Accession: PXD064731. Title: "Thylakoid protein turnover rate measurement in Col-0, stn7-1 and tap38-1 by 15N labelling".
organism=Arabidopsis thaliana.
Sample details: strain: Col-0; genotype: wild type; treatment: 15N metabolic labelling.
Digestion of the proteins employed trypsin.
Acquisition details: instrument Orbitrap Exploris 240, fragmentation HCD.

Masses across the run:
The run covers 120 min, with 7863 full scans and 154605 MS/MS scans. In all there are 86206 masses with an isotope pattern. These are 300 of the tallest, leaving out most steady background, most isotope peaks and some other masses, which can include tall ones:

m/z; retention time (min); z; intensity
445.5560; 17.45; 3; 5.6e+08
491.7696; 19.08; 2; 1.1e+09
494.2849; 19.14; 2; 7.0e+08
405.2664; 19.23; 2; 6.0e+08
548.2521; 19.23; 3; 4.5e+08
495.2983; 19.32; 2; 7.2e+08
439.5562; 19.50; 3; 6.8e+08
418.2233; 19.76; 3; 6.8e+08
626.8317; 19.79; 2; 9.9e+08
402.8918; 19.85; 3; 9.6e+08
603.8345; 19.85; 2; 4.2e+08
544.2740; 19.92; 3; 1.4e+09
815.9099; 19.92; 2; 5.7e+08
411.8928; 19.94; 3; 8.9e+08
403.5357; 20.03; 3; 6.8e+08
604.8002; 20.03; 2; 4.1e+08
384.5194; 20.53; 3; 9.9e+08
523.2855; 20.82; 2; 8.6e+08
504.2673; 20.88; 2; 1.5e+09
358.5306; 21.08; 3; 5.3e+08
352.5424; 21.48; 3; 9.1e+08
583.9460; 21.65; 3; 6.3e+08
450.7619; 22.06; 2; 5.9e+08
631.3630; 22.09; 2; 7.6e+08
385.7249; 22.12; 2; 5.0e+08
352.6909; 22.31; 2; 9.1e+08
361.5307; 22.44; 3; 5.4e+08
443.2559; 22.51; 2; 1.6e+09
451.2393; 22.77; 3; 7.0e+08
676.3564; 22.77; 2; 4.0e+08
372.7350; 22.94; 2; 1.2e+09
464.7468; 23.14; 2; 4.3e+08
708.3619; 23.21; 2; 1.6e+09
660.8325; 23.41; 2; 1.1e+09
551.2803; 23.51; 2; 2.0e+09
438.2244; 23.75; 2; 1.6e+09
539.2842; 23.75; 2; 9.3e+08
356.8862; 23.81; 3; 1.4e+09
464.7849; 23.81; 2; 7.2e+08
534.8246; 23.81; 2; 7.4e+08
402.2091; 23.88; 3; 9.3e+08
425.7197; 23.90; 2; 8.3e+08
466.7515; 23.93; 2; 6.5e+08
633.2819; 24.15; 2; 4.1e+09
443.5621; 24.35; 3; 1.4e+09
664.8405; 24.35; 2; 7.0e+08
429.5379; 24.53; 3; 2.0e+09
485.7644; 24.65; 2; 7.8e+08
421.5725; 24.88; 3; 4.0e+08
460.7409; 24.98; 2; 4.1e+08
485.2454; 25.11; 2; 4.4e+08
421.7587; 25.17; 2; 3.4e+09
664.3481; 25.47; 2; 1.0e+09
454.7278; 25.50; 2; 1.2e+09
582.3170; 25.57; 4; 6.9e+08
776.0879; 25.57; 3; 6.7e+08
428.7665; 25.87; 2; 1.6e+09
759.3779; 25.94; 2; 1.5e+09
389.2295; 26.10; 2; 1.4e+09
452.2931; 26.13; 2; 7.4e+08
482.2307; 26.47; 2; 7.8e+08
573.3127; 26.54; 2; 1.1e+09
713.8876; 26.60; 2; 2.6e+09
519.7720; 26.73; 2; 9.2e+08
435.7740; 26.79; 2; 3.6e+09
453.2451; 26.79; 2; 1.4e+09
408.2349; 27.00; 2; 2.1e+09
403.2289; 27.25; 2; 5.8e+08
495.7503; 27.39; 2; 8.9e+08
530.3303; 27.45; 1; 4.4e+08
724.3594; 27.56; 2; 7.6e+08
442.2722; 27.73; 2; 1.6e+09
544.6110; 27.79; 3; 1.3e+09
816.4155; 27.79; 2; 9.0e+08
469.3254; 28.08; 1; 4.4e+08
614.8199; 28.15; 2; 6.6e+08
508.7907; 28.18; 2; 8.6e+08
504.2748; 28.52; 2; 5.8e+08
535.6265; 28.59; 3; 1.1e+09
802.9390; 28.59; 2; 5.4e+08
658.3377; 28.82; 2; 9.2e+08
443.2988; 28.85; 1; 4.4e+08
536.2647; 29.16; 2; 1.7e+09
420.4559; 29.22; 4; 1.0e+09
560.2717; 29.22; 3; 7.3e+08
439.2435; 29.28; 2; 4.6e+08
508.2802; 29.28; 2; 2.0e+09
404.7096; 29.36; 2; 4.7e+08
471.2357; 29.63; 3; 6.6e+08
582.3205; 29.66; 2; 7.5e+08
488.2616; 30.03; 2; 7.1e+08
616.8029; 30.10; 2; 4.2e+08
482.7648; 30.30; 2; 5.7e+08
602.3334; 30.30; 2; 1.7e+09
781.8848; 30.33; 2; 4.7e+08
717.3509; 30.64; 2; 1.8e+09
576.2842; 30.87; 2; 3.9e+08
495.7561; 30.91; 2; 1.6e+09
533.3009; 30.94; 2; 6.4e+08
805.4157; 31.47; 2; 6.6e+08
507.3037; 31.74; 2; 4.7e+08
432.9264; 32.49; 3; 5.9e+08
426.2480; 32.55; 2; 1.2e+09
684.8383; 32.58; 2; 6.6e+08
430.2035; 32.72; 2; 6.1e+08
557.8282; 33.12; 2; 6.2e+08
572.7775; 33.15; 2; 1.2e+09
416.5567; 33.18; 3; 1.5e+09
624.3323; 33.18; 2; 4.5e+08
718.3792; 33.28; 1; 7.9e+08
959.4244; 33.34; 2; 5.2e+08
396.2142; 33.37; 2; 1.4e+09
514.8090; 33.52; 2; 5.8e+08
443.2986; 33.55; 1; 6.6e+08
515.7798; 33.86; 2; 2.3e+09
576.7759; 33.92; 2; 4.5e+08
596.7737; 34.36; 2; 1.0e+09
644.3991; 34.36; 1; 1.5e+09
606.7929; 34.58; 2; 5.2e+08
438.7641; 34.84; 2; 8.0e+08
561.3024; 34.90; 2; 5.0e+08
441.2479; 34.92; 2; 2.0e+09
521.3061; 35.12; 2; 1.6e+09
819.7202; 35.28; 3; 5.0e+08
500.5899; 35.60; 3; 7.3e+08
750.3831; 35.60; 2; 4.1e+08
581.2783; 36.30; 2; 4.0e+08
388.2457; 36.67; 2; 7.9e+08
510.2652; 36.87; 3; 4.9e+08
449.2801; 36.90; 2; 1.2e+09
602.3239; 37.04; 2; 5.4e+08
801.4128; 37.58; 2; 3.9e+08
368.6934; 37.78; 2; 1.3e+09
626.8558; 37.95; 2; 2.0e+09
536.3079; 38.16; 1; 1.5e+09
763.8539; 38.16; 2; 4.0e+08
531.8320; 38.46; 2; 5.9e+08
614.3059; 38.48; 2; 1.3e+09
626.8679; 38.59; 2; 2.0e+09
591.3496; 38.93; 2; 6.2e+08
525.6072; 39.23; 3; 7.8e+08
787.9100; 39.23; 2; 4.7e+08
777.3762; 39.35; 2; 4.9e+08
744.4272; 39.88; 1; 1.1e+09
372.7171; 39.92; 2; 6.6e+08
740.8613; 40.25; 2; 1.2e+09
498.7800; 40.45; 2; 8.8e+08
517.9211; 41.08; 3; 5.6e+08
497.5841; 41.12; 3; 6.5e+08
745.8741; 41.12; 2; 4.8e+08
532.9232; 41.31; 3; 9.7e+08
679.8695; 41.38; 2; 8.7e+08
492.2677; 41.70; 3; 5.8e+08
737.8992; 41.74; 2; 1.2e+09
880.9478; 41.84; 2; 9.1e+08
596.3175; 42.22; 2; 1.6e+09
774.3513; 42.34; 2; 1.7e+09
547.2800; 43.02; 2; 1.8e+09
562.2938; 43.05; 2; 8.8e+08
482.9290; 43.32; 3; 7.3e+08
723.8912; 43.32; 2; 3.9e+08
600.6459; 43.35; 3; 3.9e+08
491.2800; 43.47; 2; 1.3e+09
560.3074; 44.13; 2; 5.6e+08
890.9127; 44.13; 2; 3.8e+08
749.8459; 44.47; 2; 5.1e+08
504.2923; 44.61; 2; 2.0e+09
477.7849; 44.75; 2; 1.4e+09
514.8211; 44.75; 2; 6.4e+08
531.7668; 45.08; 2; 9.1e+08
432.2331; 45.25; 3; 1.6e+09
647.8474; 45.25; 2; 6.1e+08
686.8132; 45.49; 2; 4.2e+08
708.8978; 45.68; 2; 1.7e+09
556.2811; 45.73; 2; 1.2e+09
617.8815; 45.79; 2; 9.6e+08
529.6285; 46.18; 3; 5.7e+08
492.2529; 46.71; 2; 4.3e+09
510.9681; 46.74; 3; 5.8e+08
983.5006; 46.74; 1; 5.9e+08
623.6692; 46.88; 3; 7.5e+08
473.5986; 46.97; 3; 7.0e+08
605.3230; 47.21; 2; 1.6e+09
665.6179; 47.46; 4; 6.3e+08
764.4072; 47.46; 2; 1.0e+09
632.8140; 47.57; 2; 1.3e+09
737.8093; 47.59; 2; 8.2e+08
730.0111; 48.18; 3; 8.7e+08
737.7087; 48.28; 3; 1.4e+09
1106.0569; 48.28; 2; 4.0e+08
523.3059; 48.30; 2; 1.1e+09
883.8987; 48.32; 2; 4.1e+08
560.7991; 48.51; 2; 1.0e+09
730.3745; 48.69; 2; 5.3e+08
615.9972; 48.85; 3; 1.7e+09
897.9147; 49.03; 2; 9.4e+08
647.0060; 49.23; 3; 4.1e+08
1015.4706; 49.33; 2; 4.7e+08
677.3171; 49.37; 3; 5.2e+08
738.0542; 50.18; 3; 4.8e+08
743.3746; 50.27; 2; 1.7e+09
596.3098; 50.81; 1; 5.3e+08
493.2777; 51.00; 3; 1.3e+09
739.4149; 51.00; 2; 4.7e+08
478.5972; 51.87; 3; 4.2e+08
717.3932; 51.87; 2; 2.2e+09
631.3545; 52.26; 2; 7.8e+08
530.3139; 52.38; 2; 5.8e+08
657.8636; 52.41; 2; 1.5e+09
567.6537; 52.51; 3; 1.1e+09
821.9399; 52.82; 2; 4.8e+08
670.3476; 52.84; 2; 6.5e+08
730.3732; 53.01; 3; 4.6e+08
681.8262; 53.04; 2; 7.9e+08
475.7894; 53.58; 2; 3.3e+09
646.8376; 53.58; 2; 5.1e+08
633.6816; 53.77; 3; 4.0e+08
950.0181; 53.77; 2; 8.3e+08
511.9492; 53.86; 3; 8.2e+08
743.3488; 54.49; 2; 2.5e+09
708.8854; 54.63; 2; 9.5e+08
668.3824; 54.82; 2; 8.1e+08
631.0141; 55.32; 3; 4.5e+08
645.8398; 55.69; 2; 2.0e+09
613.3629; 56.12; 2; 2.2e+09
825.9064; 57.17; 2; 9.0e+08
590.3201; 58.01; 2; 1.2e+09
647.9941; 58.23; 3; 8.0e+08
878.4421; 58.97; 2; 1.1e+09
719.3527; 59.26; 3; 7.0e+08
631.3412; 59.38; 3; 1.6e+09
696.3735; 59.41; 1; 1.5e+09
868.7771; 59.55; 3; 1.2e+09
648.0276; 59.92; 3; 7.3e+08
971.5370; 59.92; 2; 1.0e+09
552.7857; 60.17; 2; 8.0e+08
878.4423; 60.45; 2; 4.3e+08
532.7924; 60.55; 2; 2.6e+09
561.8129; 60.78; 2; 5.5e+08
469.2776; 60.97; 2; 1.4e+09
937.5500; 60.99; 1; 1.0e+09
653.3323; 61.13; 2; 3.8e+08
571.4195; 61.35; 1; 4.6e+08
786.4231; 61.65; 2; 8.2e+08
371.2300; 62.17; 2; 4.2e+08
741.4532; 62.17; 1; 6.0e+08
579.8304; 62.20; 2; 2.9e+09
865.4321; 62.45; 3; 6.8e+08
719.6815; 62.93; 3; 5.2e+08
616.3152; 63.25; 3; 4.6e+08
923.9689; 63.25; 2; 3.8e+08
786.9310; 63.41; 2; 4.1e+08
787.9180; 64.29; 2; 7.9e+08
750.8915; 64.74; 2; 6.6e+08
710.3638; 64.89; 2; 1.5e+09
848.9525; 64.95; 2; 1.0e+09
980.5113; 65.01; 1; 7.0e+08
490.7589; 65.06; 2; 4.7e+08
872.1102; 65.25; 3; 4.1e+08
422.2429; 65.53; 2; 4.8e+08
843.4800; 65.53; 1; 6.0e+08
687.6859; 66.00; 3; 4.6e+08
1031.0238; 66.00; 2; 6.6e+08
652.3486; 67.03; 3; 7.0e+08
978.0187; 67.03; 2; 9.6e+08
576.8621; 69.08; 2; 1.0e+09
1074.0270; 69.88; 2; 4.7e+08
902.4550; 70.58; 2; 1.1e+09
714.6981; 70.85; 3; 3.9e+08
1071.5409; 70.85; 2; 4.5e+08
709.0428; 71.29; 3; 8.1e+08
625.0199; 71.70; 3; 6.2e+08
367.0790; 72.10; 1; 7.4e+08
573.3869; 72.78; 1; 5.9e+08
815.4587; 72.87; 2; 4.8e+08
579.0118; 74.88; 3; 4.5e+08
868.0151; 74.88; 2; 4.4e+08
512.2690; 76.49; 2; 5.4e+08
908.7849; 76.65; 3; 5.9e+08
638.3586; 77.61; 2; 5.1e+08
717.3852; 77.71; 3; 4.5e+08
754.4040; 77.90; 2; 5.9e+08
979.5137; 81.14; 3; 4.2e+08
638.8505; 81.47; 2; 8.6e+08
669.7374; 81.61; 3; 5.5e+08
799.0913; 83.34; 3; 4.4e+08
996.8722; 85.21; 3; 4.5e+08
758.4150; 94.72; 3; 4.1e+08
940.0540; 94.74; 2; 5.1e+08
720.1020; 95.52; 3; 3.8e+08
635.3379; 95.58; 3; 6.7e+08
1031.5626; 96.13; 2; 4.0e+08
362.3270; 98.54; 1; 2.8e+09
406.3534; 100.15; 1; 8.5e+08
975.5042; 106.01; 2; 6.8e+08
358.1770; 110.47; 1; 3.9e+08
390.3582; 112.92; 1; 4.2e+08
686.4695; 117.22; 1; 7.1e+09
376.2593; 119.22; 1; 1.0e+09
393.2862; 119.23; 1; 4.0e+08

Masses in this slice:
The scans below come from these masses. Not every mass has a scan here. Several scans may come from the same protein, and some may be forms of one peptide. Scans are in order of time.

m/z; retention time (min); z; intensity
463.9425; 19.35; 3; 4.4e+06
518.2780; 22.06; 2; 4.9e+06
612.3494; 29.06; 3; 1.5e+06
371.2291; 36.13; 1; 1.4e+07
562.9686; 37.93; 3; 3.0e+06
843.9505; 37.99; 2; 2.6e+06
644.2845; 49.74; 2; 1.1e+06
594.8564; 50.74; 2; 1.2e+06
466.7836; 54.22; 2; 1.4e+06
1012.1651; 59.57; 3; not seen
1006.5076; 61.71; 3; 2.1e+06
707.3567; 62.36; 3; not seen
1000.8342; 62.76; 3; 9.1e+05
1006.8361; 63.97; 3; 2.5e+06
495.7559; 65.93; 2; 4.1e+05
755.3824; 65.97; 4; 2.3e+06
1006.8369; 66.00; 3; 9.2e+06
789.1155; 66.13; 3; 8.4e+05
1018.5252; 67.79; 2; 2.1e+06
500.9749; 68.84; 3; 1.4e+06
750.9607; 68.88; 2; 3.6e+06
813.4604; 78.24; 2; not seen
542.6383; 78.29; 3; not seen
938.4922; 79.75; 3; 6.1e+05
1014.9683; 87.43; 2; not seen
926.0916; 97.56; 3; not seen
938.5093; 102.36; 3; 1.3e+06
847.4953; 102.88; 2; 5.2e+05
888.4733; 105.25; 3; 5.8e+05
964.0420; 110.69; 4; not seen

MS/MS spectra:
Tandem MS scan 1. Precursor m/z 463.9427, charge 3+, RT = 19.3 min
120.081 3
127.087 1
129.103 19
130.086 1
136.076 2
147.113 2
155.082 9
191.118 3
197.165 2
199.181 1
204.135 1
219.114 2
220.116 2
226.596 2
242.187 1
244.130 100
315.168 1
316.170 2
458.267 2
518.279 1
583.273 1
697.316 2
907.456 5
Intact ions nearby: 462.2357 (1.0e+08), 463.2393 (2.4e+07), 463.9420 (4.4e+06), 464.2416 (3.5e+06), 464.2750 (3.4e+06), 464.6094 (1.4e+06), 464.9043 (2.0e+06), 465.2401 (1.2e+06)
Likeliest peptide: KLLKPLNSEYGK (prob. 0.90)
Matched peaks: 129.103 is y1-H2O, 130.086 is y1-NH3, 136.076 is Imm-Y, 147.113 is y1, 204.135 is y2, 242.187 is b2, 458.267 is precursor-NH3³⁺, 518.279 is y9²⁺, 583.273 is y5, 697.316 is y6, 907.456 is y8

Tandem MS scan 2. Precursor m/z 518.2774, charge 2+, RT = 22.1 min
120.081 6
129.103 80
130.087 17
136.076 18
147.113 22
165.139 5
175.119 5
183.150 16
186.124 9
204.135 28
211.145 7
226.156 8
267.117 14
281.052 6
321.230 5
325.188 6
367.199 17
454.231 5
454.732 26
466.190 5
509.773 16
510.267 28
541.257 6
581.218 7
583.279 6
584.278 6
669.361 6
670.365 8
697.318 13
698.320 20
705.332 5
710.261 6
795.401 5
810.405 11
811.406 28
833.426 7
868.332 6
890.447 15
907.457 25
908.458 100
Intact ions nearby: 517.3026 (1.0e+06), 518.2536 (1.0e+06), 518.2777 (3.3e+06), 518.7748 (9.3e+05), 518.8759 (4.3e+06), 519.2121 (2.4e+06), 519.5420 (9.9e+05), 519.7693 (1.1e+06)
Against scan 1, this peptide measures about 354.27 Da lighter. Shared peaks include that scan's y1, y2, y5, y6 and y8.
Likeliest peptide: KPLNSEYGK (prob. 0.99)
Matched peaks: 129.103 is y1-H2O, 130.087 is y1-NH3, 136.076 is Imm-Y, 147.113 is y1, 186.124 is y2-H2O, 204.135 is y2, 226.156 is b2, 321.230 is b3-H2O, 325.188 is int PLN, 367.199 is y3, 454.231 is y8²⁺, 583.279 is y5, 669.361 is b6, 697.318 is y6, 810.405 is y7, 907.457 is y8

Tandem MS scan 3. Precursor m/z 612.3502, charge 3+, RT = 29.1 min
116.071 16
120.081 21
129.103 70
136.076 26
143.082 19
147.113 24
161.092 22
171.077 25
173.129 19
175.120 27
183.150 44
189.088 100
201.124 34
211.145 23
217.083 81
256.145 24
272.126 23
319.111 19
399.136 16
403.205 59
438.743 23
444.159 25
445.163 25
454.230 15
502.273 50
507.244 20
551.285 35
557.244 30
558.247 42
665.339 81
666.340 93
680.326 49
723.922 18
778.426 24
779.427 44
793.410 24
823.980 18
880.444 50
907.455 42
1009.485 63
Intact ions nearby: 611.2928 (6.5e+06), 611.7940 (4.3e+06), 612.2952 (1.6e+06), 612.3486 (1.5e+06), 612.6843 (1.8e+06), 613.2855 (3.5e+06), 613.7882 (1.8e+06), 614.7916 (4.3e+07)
Relative to scan 2, this peptide measures about 799.49 Da heavier. Recurring here: that scan's y1, y8 and y8²⁺.
Likeliest peptide: STTVGKLLKPLNSEYGK (prob. 0.90)
Matched peaks: 129.103 is y1-H2O, 136.076 is Imm-Y, 147.113 is y1, 161.092 is a2, 171.077 is b2-H2O, 189.088 is b2, 272.126 is b3-H2O, 454.230 is y8²⁺, 723.922 is y13²⁺, 823.980 is y15²⁺, 907.455 is y8
Probably mixed in: SEESIEGAFEK/2 at m/z 613.28, with 217.083 is b2, 551.285 is y5, 680.326 is y6, 793.410 is y7, 880.444 is y8, 1009.485 is y9

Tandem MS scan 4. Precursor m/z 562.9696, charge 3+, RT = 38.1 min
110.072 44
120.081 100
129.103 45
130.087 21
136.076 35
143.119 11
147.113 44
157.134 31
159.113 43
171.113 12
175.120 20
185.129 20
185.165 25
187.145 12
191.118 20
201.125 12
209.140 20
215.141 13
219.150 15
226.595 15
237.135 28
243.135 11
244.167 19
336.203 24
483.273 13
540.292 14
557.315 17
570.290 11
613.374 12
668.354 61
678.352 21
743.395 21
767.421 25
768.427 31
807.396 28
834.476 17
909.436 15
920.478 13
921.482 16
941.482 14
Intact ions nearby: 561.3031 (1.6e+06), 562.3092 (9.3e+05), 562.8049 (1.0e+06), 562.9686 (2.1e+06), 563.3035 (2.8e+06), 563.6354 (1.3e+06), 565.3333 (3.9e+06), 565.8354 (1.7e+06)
Likeliest peptide: HVVFGQVIEGM(+15.99)EVVK (prob. 0.99)
Matched peaks: 110.072 is Imm-H, 120.081 is Imm-F, 129.103 is y1-H2O, 130.087 is y1-NH3, 147.113 is y1, 209.140 is a2, 215.141 is int IE-CO, 237.135 is b2, 243.135 is int IE, 336.203 is b3, 483.273 is b4, 540.292 is b5, 668.354 is b6, 678.352 is y6, 743.395 is y7-CH4SO, 767.421 is b7, 807.396 is y7, 920.478 is y8

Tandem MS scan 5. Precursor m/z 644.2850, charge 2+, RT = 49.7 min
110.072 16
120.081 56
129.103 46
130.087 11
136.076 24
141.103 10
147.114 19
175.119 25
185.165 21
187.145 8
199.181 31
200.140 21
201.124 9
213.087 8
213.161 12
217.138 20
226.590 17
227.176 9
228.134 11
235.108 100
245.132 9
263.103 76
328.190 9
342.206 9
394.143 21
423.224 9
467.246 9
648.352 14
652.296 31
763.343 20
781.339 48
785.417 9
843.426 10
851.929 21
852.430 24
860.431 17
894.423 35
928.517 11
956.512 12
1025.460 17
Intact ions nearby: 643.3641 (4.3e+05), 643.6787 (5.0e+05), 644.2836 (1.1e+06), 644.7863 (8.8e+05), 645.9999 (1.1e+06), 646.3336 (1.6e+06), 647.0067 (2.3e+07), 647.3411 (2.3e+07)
Likeliest peptide: DFMIQ(+0.98)GGDFEK (prob. 0.99)
Matched peaks: 120.081 is Imm-F, 129.103 is y1-H2O, 130.087 is y1-NH3, 147.114 is y1, 217.138 is int MI-CO, 235.108 is a2, 245.132 is int MI, 263.103 is b2, 394.143 is b3, 423.224 is y3, 652.296 is y6, 781.339 is y7, 894.423 is y8, 1025.460 is y9

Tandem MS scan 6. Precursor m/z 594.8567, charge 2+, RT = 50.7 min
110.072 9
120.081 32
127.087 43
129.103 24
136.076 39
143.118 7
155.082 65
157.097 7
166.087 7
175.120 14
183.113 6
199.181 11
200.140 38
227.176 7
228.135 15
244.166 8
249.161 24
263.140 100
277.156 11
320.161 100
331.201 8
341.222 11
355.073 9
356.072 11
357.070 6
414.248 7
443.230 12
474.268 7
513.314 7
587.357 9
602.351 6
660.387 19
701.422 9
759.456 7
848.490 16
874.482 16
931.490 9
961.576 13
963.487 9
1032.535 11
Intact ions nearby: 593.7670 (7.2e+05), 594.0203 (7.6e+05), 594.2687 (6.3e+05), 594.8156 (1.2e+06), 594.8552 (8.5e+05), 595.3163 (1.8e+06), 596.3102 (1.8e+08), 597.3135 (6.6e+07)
Likeliest peptide: NLLFVATVSPK (prob. 0.99)
Matched peaks: 120.081 is Imm-F, 129.103 is y1-H2O, 200.140 is a2, 228.135 is b2, 244.166 is y2, 331.201 is y3, 341.222 is b3, 587.357 is b5, 602.351 is y6, 701.422 is y7, 848.490 is y8, 961.576 is y9

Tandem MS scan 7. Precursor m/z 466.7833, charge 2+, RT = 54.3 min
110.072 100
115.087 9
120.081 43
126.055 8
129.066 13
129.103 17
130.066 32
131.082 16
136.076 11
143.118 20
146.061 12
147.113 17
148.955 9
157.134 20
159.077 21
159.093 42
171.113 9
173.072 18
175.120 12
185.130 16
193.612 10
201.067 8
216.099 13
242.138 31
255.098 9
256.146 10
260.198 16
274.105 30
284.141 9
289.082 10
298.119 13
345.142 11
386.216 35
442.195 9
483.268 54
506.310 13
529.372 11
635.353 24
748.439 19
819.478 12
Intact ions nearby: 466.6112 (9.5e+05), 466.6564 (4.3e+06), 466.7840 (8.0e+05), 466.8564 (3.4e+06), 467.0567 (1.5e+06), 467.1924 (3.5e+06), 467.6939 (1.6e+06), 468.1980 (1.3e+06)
Likeliest peptide: LAIEAFLR (prob. 0.99)
Matched peaks: 120.081 is Imm-F, 157.134 is a2, 175.120 is y1, 185.130 is b2, 506.310 is y4, 635.353 is y5, 748.439 is y6, 819.478 is y7

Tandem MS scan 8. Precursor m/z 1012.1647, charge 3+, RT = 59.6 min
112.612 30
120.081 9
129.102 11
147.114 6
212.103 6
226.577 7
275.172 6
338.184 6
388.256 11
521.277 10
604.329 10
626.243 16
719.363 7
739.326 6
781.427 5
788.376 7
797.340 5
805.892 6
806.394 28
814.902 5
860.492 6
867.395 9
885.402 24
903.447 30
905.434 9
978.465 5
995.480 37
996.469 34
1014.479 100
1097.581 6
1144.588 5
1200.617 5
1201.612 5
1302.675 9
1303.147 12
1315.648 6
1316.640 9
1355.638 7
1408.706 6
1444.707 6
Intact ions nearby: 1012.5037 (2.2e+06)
Likeliest peptide: LSHVGPGVLSM(+15.99)ANAGPNTN(+0.98)GSQFFIC(+57.02)TIK (prob. 0.60); alternatively LSHVGPGVLSM(+15.99)ANAGPNTNGSQ(+0.98)FFIC(+57.02)TIK (prob. 0.10); alternatively LSHVGPGVLSM(+15.99)AN(+0.98)AGPNTNGSQFFIC(+57.02)TIK (prob. 0.05)
Localization is not certain.
Matched peaks under the best match: 120.081 is Imm-F, 129.102 is y1-H2O, 147.114 is y1, 338.184 is b3, 521.277 is y4, 781.427 is y6, 805.892 is y14-NH3²⁺, 860.492 is b9, 1200.617 is y10, 1201.612 is y10 M+1, 1315.648 is y11, 1316.640 is y11 M+1, 1408.706 is y27-H2O²⁺, 1444.707 is b28²⁺

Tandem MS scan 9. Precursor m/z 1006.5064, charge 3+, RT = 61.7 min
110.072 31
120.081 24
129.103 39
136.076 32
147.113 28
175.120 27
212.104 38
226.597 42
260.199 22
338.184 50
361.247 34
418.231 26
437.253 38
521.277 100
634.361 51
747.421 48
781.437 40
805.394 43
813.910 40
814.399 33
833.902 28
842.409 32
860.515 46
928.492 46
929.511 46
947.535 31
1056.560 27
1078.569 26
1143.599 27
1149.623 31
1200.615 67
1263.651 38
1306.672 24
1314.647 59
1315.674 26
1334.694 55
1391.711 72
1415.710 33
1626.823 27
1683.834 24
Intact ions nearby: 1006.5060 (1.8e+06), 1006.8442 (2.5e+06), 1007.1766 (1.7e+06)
Likeliest peptide: LSHVGPGVLSMANAGPNTNGSQFFIC(+57.02)TIK (prob. 0.99)
Matched peaks: 110.072 is Imm-H, 120.081 is Imm-F, 129.103 is y1-H2O, 147.113 is y1, 212.104 is int PN, 260.199 is y2, 338.184 is b3, 361.247 is y3, 437.253 is b4, 521.277 is y4, 634.361 is y5, 747.421 is b8, 781.437 is y6, 805.394 is y14-NH3²⁺, 813.910 is y14²⁺, 833.902 is y15-NH3²⁺, 842.409 is y15²⁺, 860.515 is b9, 928.492 is y7, 929.511 is b10-H2O, 947.535 is b10, 1056.560 is y8, 1078.569 is b11, 1143.599 is y9, 1149.623 is b12, 1200.615 is y10, 1263.651 is b13, 1314.647 is y11, 1334.694 is b14, 1391.711 is b15, 1415.710 is y12, 1626.823 is y14, 1683.834 is y15

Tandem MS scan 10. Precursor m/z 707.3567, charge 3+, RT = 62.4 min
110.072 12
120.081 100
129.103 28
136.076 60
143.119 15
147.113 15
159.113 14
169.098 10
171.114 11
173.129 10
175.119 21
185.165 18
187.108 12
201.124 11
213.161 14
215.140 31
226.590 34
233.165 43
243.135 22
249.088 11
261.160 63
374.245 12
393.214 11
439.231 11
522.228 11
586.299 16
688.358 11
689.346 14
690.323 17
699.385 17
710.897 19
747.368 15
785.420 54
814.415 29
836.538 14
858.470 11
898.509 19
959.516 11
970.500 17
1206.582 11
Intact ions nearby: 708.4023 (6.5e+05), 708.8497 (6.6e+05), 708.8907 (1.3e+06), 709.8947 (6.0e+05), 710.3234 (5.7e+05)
Likeliest peptide: LESTTHVFAYGVDLFYTR at M+1 (prob. 0.90)
Matched peaks: 110.072 is Imm-H, 120.081 is Imm-F, 136.076 is Imm-Y, 175.119 is y1, 215.140 is a2, 243.135 is b2, 439.231 is y3, 586.299 is y4, 699.385 is y5, 814.415 is y6, 970.500 is y8, 1206.582 is b11

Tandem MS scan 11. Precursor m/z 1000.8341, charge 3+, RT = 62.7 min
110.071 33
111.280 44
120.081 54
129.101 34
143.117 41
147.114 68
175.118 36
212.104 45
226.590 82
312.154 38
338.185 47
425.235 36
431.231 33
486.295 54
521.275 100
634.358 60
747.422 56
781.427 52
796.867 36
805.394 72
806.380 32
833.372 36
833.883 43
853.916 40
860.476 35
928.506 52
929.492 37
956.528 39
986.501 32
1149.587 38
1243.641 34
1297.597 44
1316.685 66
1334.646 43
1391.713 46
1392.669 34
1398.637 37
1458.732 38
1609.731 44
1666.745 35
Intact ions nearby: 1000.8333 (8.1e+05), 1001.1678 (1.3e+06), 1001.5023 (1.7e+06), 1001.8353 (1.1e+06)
Likeliest peptide: LSHVGPGVLSMANAGPN(-17.03)TNGSQFFIC(+57.02)TIK (prob. 0.15); alternatively LSHVGPGVLSMANAGPNTN(-17.03)GSQFFIC(+57.02)TIK (prob. 0.15); alternatively LSHVGPGVLSMANAGPNTNGSQ(-17.03)FFIC(+57.02)TIK (prob. 0.05)
Localization is not certain.
Matched peaks under the best match: 110.071 is Imm-H, 120.081 is Imm-F, 129.101 is y1-H2O, 147.114 is y1, 212.104 is int GPG, 338.185 is b3, 431.231 is int VLSM, 521.275 is y4, 634.358 is y5, 747.422 is b8, 781.427 is y6, 796.867 is y14-NH3²⁺, 805.394 is y14²⁺, 833.883 is y15²⁺, 928.506 is y7, 1149.587 is b12, 1316.685 is b14-H2O, 1391.713 is b15

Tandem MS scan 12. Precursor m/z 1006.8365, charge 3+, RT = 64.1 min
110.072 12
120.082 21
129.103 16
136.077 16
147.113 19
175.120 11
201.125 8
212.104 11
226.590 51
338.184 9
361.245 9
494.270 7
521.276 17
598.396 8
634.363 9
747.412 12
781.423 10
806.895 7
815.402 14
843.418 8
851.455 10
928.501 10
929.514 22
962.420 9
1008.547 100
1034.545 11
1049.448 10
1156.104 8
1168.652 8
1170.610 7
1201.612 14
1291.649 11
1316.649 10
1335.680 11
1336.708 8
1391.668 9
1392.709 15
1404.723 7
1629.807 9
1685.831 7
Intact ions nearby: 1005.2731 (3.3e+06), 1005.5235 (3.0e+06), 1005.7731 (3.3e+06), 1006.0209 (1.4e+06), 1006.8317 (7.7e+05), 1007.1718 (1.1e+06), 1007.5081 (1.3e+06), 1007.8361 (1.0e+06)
Relative to scan 9, this peptide measures about 0.99 Da heavier. The peaks in common include that scan's b3, b8, y1, y3, y4, y5, y6 and y7. Moved by the same mass: that scan's b14 to 1335.680, b15 to 1392.709.
Likeliest peptide: LSHVGPGVLSMAN(+0.98)AGPNTNGSQFFIC(+57.02)TIK (prob. 0.75); alternatively LSHVGPGVLSMANAGPNTNGSQ(+0.98)FFIC(+57.02)TIK (prob. 0.05)
Localization is not certain.
Matched peaks under the best match: 110.072 is Imm-H, 120.082 is Imm-F, 129.103 is y1-H2O, 147.113 is y1, 201.125 is b2, 212.104 is int GPG, 338.184 is b3, 361.245 is y3, 494.270 is b5, 521.276 is y4, 634.363 is y5, 747.412 is b8, 781.423 is y6, 928.501 is y7, 929.514 is b10-H2O, 1335.680 is b14, 1392.709 is b15

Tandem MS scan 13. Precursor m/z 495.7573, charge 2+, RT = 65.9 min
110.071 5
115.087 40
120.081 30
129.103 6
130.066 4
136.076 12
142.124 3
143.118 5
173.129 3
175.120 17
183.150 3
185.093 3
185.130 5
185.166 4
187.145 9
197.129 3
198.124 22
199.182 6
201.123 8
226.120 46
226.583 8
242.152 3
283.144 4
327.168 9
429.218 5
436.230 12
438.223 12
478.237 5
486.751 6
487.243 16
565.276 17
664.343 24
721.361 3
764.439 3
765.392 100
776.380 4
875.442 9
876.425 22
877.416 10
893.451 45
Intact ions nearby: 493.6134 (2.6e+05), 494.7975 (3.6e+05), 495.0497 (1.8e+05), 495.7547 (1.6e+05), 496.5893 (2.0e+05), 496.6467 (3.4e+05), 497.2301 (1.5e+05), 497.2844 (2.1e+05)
Likeliest peptide: PQTVENFR (prob. 0.99)
Matched peaks: 120.081 is Imm-F, 173.129 is int TV-CO, 175.120 is y1, 198.124 is a2, 201.123 is int TV, 226.120 is b2, 283.144 is y4²⁺, 327.168 is b3, 436.230 is y3, 438.223 is y7-H2O²⁺, 486.751 is precursor-H2O²⁺, 487.243 is precursor-NH3²⁺, 565.276 is y4, 664.343 is y5, 765.392 is y6, 875.442 is y7-H2O, 876.425 is y7-NH3, 893.451 is y7

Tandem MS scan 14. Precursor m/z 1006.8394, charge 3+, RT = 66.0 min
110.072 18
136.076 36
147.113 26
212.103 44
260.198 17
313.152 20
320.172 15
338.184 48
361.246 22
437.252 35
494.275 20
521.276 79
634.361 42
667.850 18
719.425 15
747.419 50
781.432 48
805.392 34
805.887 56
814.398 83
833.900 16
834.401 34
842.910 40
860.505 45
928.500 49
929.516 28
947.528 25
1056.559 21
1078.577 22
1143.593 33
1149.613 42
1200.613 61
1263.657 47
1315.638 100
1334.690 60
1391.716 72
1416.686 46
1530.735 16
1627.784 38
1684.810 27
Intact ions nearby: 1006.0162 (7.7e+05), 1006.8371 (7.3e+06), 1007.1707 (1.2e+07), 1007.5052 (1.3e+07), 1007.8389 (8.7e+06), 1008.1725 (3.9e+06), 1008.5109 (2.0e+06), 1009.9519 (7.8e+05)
Relative to scan 9, this peptide measures about 1.00 Da heavier. Shared peaks include scan 9's y3, y4, y5, y6, y7, y8, y9 and y10. Moved by the same mass, divided by the ion's charge: scan 9's y11 to 1315.638, y12 to 1416.686, y14²⁺ to 814.398, y15 to 1684.810, y15²⁺ to 842.910.
Likeliest peptide: LSHVGPGVLSMANAGPNTN(+0.98)GSQFFIC(+57.02)TIK (prob. 0.99)
Matched peaks: 110.072 is Imm-H, 147.113 is y1, 212.103 is int PN, 260.198 is y2, 313.152 is int PNT, 320.172 is b3-H2O, 338.184 is b3, 361.246 is y3, 437.252 is b4, 494.275 is b5, 521.276 is y4, 634.361 is y5, 667.850 is b14²⁺, 719.425 is a8, 747.419 is b8, 781.432 is y6, 805.392 is y14-H2O²⁺, 805.887 is y14-NH3²⁺, 814.398 is y14²⁺, 833.900 is y15-H2O²⁺, 834.401 is y15-NH3²⁺, 842.910 is y15²⁺, 860.505 is b9, 928.500 is y7, 929.516 is b10-H2O, 947.528 is b10, 1056.559 is y8, 1078.577 is b11, 1143.593 is y9, 1149.613 is b12, 1200.613 is y10, 1263.657 is b13, 1315.638 is y11, 1334.690 is b14, 1391.716 is b15, 1416.686 is y12, 1530.735 is y13, 1627.784 is y14, 1684.810 is y15

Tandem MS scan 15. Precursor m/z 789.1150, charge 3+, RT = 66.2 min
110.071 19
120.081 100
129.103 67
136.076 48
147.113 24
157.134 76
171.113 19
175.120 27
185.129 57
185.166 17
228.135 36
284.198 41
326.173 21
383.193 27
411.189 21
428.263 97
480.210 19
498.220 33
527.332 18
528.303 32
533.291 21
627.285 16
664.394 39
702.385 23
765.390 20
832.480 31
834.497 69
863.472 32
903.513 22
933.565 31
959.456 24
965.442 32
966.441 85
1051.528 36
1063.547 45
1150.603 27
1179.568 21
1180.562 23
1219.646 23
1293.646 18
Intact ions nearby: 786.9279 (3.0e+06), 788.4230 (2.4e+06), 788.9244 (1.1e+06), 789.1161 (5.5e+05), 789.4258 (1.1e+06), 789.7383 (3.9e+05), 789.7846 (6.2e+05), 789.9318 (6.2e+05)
Likeliest peptide: ALVDLKPPQLAGVC(+57.02)ASLVSEGIK (prob. 0.99)
Matched peaks: 129.103 is y1-H2O, 147.113 is y1, 157.134 is a2, 185.129 is b2, 228.135 is int AGV, 284.198 is b3, 533.291 is y5, 702.385 is y14²⁺, 832.480 is y8, 834.497 is b8, 863.472 is y17²⁺, 903.513 is y9, 1063.547 is y10, 1219.646 is y12

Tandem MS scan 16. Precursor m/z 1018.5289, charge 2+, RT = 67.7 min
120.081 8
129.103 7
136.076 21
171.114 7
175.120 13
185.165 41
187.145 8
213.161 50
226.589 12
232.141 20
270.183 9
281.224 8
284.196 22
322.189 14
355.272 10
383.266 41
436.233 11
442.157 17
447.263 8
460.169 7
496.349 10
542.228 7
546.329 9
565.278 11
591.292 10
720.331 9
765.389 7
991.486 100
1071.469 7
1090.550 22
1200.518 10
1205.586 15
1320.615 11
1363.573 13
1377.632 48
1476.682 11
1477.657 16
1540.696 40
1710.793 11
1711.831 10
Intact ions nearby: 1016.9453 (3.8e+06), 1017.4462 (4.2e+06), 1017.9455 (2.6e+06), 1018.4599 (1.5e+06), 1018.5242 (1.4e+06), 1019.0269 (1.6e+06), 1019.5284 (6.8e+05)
Relative to scan 13, the neutral mass is about 1045.54 Da heavier. The peaks in common include that scan's y1, y3, y4 and y6.
Likeliest peptide: IVIGLYGDDVPQ(+0.98)TVENFR (prob. 0.98)
Matched peaks: 120.081 is Imm-F, 136.076 is Imm-Y, 171.114 is int IG, 175.120 is y1, 185.165 is a2, 213.161 is b2, 270.183 is int VIG, 284.196 is int IGL, 322.189 is y2, 355.272 is a4, 383.266 is b4, 436.233 is y3, 447.263 is int IGLY, 496.349 is b5, 565.278 is y4, 765.389 is y6, 991.486 is y8, 1090.550 is y9, 1205.586 is y10, 1320.615 is y11, 1377.632 is y12, 1540.696 is y13, 1710.793 is y15

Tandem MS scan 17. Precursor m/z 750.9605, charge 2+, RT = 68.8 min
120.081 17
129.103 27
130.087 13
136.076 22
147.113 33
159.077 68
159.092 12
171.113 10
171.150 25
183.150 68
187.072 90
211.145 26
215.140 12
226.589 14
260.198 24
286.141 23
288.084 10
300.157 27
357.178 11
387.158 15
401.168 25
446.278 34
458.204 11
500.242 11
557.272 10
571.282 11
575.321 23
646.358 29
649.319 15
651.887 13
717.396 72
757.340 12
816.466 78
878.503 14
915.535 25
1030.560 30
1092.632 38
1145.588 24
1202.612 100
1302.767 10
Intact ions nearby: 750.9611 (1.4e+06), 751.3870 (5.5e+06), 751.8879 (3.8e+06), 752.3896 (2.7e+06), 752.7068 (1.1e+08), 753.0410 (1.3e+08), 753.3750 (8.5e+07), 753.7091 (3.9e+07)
Likeliest peptide: VVPITLDQVYLLK (prob. 0.90)
Matched peaks: 129.103 is y1-H2O, 130.087 is y1-NH3, 136.076 is Imm-Y, 147.113 is y1, 171.150 is a2, 260.198 is y2, 651.887 is y11²⁺, 878.503 is y7, 1092.632 is y9, 1302.767 is y11

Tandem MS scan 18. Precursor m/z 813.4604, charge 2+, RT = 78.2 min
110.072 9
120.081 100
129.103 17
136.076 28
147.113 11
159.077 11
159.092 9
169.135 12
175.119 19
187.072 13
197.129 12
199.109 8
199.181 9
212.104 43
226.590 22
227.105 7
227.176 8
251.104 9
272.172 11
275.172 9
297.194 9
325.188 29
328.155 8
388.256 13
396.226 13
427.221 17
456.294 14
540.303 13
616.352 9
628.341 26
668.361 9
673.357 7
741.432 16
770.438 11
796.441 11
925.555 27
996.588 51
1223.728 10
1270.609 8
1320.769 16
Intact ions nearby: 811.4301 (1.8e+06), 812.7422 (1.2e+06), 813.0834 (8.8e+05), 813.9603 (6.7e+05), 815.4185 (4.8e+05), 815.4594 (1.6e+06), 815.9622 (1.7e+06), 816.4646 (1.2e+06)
Likeliest peptide: TGFPNIALALGDALPR (prob. 0.99)
Matched peaks: 120.081 is Imm-F, 159.077 is b2, 175.119 is y1, 187.072 is int DA, 212.104 is int PN, 272.172 is y2, 325.188 is int PNI, 396.226 is int PNIA, 456.294 is y4, 628.341 is y6, 741.432 is y7, 796.441 is b8-H2O, 925.555 is y9, 996.588 is y10, 1223.728 is y12, 1320.769 is y13

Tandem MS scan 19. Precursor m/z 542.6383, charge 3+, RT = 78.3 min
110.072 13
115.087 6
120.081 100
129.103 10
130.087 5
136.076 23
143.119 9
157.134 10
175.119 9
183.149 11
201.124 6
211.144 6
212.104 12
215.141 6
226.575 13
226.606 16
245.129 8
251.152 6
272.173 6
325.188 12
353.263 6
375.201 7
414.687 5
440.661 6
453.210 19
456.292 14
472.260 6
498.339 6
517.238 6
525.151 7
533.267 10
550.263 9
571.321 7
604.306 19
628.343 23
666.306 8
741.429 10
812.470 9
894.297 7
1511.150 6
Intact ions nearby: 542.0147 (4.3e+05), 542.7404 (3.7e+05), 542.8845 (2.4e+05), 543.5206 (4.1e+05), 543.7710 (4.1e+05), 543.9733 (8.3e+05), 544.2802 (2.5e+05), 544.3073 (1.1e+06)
Same neutral mass as scan 18, in a different charge state and at about the same time. Shared peaks include scan 18's y1, y2, y4, y6 and y7.
Likeliest peptide: TGFPNIALALGDALPR (prob. 0.99)
Matched peaks: 120.081 is Imm-F, 175.119 is y1, 272.173 is y2, 325.188 is int PNI, 456.292 is y4, 472.260 is int FPNI, 517.238 is b5, 571.321 is y5, 628.343 is y6, 741.429 is y7, 812.470 is y8

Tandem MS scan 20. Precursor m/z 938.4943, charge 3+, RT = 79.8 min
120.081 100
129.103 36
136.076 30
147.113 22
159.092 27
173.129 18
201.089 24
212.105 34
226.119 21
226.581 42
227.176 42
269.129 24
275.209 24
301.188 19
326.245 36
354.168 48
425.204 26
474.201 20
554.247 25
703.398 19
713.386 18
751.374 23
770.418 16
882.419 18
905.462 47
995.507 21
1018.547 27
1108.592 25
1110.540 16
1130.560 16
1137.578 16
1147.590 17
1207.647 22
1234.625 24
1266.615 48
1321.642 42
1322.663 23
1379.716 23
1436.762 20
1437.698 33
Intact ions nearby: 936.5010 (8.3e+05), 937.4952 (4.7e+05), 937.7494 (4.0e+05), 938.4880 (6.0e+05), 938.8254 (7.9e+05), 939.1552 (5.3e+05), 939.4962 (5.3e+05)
Likeliest peptide: (-17.03)-QELAEIDNKIEILSSEISDEAIDKK (prob. 0.90)
Matched peaks: 129.103 is y1-H2O, 147.113 is y1, 275.209 is y2, 354.168 is b3, 425.204 is b4, 554.247 is b5, 703.398 is y6, 905.462 is y8, 1018.547 is y9, 1130.560 is y10-NH3, 1137.578 is b10, 1147.590 is y10, 1234.625 is y11, 1266.615 is b11, 1321.642 is y12, 1379.716 is b12

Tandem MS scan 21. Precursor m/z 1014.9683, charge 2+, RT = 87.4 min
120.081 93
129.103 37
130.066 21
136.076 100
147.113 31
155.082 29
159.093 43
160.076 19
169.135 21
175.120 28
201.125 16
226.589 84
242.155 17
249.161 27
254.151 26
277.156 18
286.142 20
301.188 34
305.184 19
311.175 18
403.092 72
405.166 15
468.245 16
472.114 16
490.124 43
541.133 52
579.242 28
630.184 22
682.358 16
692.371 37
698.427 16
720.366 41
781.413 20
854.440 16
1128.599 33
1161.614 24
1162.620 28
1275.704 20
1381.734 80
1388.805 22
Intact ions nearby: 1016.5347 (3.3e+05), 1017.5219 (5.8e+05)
Likeliest peptide: C(+39.99)GSDSSAPGVLSFVDVYTGK (prob. 0.35)
Matched peaks: 120.081 is Imm-F, 129.103 is y1-H2O, 136.076 is Imm-Y, 147.113 is y1, 155.082 is int PG, 201.125 is int LS, 254.151 is int PGV, 305.184 is y3, 403.092 is b4, 468.245 is y4, 472.114 is b5-H2O, 490.124 is b5, 630.184 is b7-H2O, 682.358 is y13-H2O²⁺, 781.413 is y7, 1128.599 is y10, 1381.734 is y13

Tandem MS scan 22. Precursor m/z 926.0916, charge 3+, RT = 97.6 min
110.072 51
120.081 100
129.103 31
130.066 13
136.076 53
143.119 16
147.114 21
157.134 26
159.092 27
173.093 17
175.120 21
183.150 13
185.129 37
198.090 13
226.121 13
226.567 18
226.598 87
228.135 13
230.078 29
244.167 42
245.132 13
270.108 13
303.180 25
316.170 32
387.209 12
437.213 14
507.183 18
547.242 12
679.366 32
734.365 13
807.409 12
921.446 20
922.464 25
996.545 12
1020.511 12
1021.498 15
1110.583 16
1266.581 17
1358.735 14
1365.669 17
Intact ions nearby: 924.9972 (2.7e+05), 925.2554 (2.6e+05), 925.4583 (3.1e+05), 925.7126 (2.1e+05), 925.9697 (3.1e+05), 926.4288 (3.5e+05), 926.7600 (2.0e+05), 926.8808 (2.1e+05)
Likeliest peptide: DNNYIYEPSDTVVDMVNFLEDQR (prob. 0.90)
Matched peaks: 120.081 is Imm-F, 136.076 is Imm-Y, 175.120 is y1, 230.078 is b2, 303.180 is y2, 507.183 is b4, 547.242 is y4, 807.409 is y6, 921.446 is y7, 1020.511 is y8, 1266.581 is y10, 1365.669 is y11

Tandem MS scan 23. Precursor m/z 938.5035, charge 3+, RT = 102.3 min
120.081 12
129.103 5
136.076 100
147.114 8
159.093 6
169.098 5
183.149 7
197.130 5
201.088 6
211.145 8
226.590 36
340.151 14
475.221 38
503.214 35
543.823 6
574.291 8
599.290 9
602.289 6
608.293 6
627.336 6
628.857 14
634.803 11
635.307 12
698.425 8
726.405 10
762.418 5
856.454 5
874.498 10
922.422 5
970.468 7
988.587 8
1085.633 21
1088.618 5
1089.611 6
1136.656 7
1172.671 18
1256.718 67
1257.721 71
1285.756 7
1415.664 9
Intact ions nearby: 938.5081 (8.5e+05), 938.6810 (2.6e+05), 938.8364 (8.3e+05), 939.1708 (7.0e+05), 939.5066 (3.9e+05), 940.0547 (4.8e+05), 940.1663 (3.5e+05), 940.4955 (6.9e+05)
Likeliest peptide: TPISDLVEDSGTAEILSPLLSNMLAVK (prob. 0.90)
Matched peaks: 129.103 is y1-H2O, 147.114 is y1, 627.336 is b6, 726.405 is b7, 762.418 is y7, 970.468 is b9, 988.587 is y9, 1085.633 is y10, 1172.671 is y11, 1285.756 is y12, 1415.664 is b14

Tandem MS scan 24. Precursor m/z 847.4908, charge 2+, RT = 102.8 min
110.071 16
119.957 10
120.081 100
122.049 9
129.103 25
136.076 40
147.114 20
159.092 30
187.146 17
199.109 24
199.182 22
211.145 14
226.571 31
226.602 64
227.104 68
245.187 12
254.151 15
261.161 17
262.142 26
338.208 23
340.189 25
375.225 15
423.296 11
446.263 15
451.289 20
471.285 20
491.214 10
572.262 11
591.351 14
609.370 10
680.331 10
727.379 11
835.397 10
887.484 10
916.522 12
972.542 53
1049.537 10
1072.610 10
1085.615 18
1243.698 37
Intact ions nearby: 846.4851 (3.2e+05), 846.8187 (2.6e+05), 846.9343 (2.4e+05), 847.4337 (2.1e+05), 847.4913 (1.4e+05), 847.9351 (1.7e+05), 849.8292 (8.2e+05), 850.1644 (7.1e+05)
Likeliest peptide: (-17.03)-QLLIGTIGDQILALDK (prob. 0.99)
Matched peaks: 129.103 is y1-H2O, 147.114 is y1, 262.142 is y2, 338.208 is b3, 375.225 is y3, 423.296 is a4, 446.263 is y4, 451.289 is b4, 591.351 is b6-H2O, 609.370 is b6, 972.542 is y9, 1085.615 is y10, 1243.698 is y12

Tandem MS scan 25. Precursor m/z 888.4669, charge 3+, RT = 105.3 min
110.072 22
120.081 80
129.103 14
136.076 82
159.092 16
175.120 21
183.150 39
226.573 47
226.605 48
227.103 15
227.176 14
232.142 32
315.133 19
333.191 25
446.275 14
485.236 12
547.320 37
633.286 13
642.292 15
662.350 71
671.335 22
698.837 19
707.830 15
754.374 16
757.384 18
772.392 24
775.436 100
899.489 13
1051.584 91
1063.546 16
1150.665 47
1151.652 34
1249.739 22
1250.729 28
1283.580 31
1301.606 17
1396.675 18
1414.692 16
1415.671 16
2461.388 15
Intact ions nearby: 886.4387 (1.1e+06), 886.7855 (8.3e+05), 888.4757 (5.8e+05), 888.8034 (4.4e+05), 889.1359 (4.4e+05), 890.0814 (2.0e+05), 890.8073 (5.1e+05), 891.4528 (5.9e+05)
Likeliest peptide: GAGEIGSVTPEESSLVVYLIDTITGR (prob. 0.99)
Matched peaks: 136.076 is Imm-Y, 175.120 is y1, 227.103 is int PE, 227.176 is int LI, 232.142 is y2, 315.133 is b4, 333.191 is y3, 446.275 is y4, 485.236 is b6, 547.320 is y5, 662.350 is y6, 671.335 is b8, 754.374 is b9-H2O, 772.392 is b9, 775.436 is y7, 1051.584 is y9, 1150.665 is y10, 1249.739 is y11, 1283.580 is b14-H2O, 1301.606 is b14, 1396.675 is b15-H2O, 1414.692 is b15

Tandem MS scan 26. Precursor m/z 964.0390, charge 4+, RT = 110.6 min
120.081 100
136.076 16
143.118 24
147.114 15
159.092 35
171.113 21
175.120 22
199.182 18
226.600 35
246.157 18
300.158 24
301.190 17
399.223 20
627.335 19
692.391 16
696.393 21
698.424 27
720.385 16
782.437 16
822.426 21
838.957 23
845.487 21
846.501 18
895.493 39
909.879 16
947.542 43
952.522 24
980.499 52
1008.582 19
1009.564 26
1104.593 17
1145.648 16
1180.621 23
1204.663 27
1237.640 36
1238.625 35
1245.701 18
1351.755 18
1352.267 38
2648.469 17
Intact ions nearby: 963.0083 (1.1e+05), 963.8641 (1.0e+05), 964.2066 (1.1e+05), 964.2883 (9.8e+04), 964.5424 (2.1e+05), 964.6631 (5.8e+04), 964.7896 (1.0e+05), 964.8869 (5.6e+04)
Likeliest peptide: GIEVLDPWEIPFLNTLILLSSGAAVTWAHHAILAGK (prob. 0.90)
Matched peaks: 120.081 is Imm-F, 143.118 is a2, 147.114 is y1, 159.092 is Imm-W, 171.113 is b2, 300.158 is b3, 399.223 is b4, 627.335 is b6, 838.957 is y17²⁺, 846.501 is y8, 895.493 is y18²⁺, 1008.582 is y20²⁺, 1204.663 is y11

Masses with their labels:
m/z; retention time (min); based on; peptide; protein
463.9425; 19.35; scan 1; KLLKPLNSEYGK; psbH
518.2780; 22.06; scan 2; KPLNSEYGK; psbH
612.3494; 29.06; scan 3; STTVGKLLKPLNSEYGK; psbH
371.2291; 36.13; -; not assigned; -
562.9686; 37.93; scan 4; HVVFGQVIEGM(+15.99)EVVK; PNSL5
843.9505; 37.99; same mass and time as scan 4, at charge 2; HVVFGQVIEGM(+15.99)EVVK; PNSL5
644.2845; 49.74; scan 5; DFMIQ(+0.98)GGDFEK; PNSL5
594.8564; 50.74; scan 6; NLLFVATVSPK; ER membrane protein complex subunit 1 (A0A7G2FBW7)
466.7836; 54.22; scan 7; LAIEAFLR; ISE2
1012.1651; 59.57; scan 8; LSHVGPGVLSM(+15.99)ANAGPNTN(+0.98)GSQFFIC(+57.02)TIK (uncertain); PNSL5, if the peptide is right
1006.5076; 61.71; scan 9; LSHVGPGVLSMANAGPNTNGSQFFIC(+57.02)TIK; PNSL5
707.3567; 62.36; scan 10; LESTTHVFAYGVDLFYTR at M+1; ER membrane protein complex subunit 1 (A0A7G2FBW7)
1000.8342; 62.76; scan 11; LSHVGPGVLSMANAGPN(-17.03)TNGSQFFIC(+57.02)TIK (only a guess); PNSL5, if the peptide is right
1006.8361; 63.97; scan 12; LSHVGPGVLSMAN(+0.98)AGPNTNGSQFFIC(+57.02)TIK (uncertain); PNSL5, if the peptide is right
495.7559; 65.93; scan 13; PQTVENFR; PNSL5
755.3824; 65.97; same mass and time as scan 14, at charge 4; LSHVGPGVLSMANAGPNTN(+0.98)GSQFFIC(+57.02)TIK; PNSL5
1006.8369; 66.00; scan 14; LSHVGPGVLSMANAGPNTN(+0.98)GSQFFIC(+57.02)TIK; PNSL5
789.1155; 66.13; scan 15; ALVDLKPPQLAGVC(+57.02)ASLVSEGIK; ISE2
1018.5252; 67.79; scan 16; IVIGLYGDDVPQ(+0.98)TVENFR; PNSL5
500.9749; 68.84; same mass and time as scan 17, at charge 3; VVPITLDQVYLLK; TIC22
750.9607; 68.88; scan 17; VVPITLDQVYLLK; TIC22
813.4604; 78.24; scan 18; TGFPNIALALGDALPR; ISE2
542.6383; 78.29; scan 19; TGFPNIALALGDALPR; ISE2
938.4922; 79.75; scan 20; (-17.03)-QELAEIDNKIEILSSEISDEAIDKK; ISE2
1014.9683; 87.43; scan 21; C(+39.99)GSDSSAPGVLSFVDVYTGK (only a guess); ER membrane protein complex subunit 1 (A0A7G2FBW7), if the peptide is right
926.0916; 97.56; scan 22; DNNYIYEPSDTVVDMVNFLEDQR; ISE2
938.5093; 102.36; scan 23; TPISDLVEDSGTAEILSPLLSNMLAVK; ER membrane protein complex subunit 1 (A0A7G2FBW7)
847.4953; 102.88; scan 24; (-17.03)-QLLIGTIGDQILALDK; ER membrane protein complex subunit 1 (A0A7G2FBW7)
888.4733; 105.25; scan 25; GAGEIGSVTPEESSLVVYLIDTITGR; ER membrane protein complex subunit 1 (A0A7G2FBW7)
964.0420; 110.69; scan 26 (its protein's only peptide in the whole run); GIEVLDPWEIPFLNTLILLSSGAAVTWAHHAILAGK; COX3 (rests on one peptide)

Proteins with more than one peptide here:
- Scans 1, 2 and 3: 3 peptides of Photosystem II reaction center protein H (psbH, P56780). These scans cover residues 16-32 of its 73 residues.
- Scans 4, 5, 9, 13, 14 and 16: 5 peptides of Photosynthetic NDH subunit of lumenal location 5, chloroplastic (PNSL5, Q9ASS6). These scans cover residues 109-126, 148-158, 179-207 and 215-229 of its 259 residues. Scans 8, 11 and 12 may belong here too.
- Scans 6, 10, 23, 24 and 25: 5 peptides of ER membrane protein complex subunit 1 (AT9943_LOCUS18901, A0A7G2FBW7). These scans cover residues 813-839, 1260-1296, 1400-1415 and 1469-1486 of its 1533 residues. Scan 21 may belong here too.
- Scans 7, 15, 18, 19, 20 and 22: 5 peptides of DExH-box ATP-dependent RNA helicase DExH15 chloroplastic (ISE2, B9DFG3). These scans cover residues 161-168, 669-693, 837-852, 1027-1049 and 1055-1077 of its 1171 residues.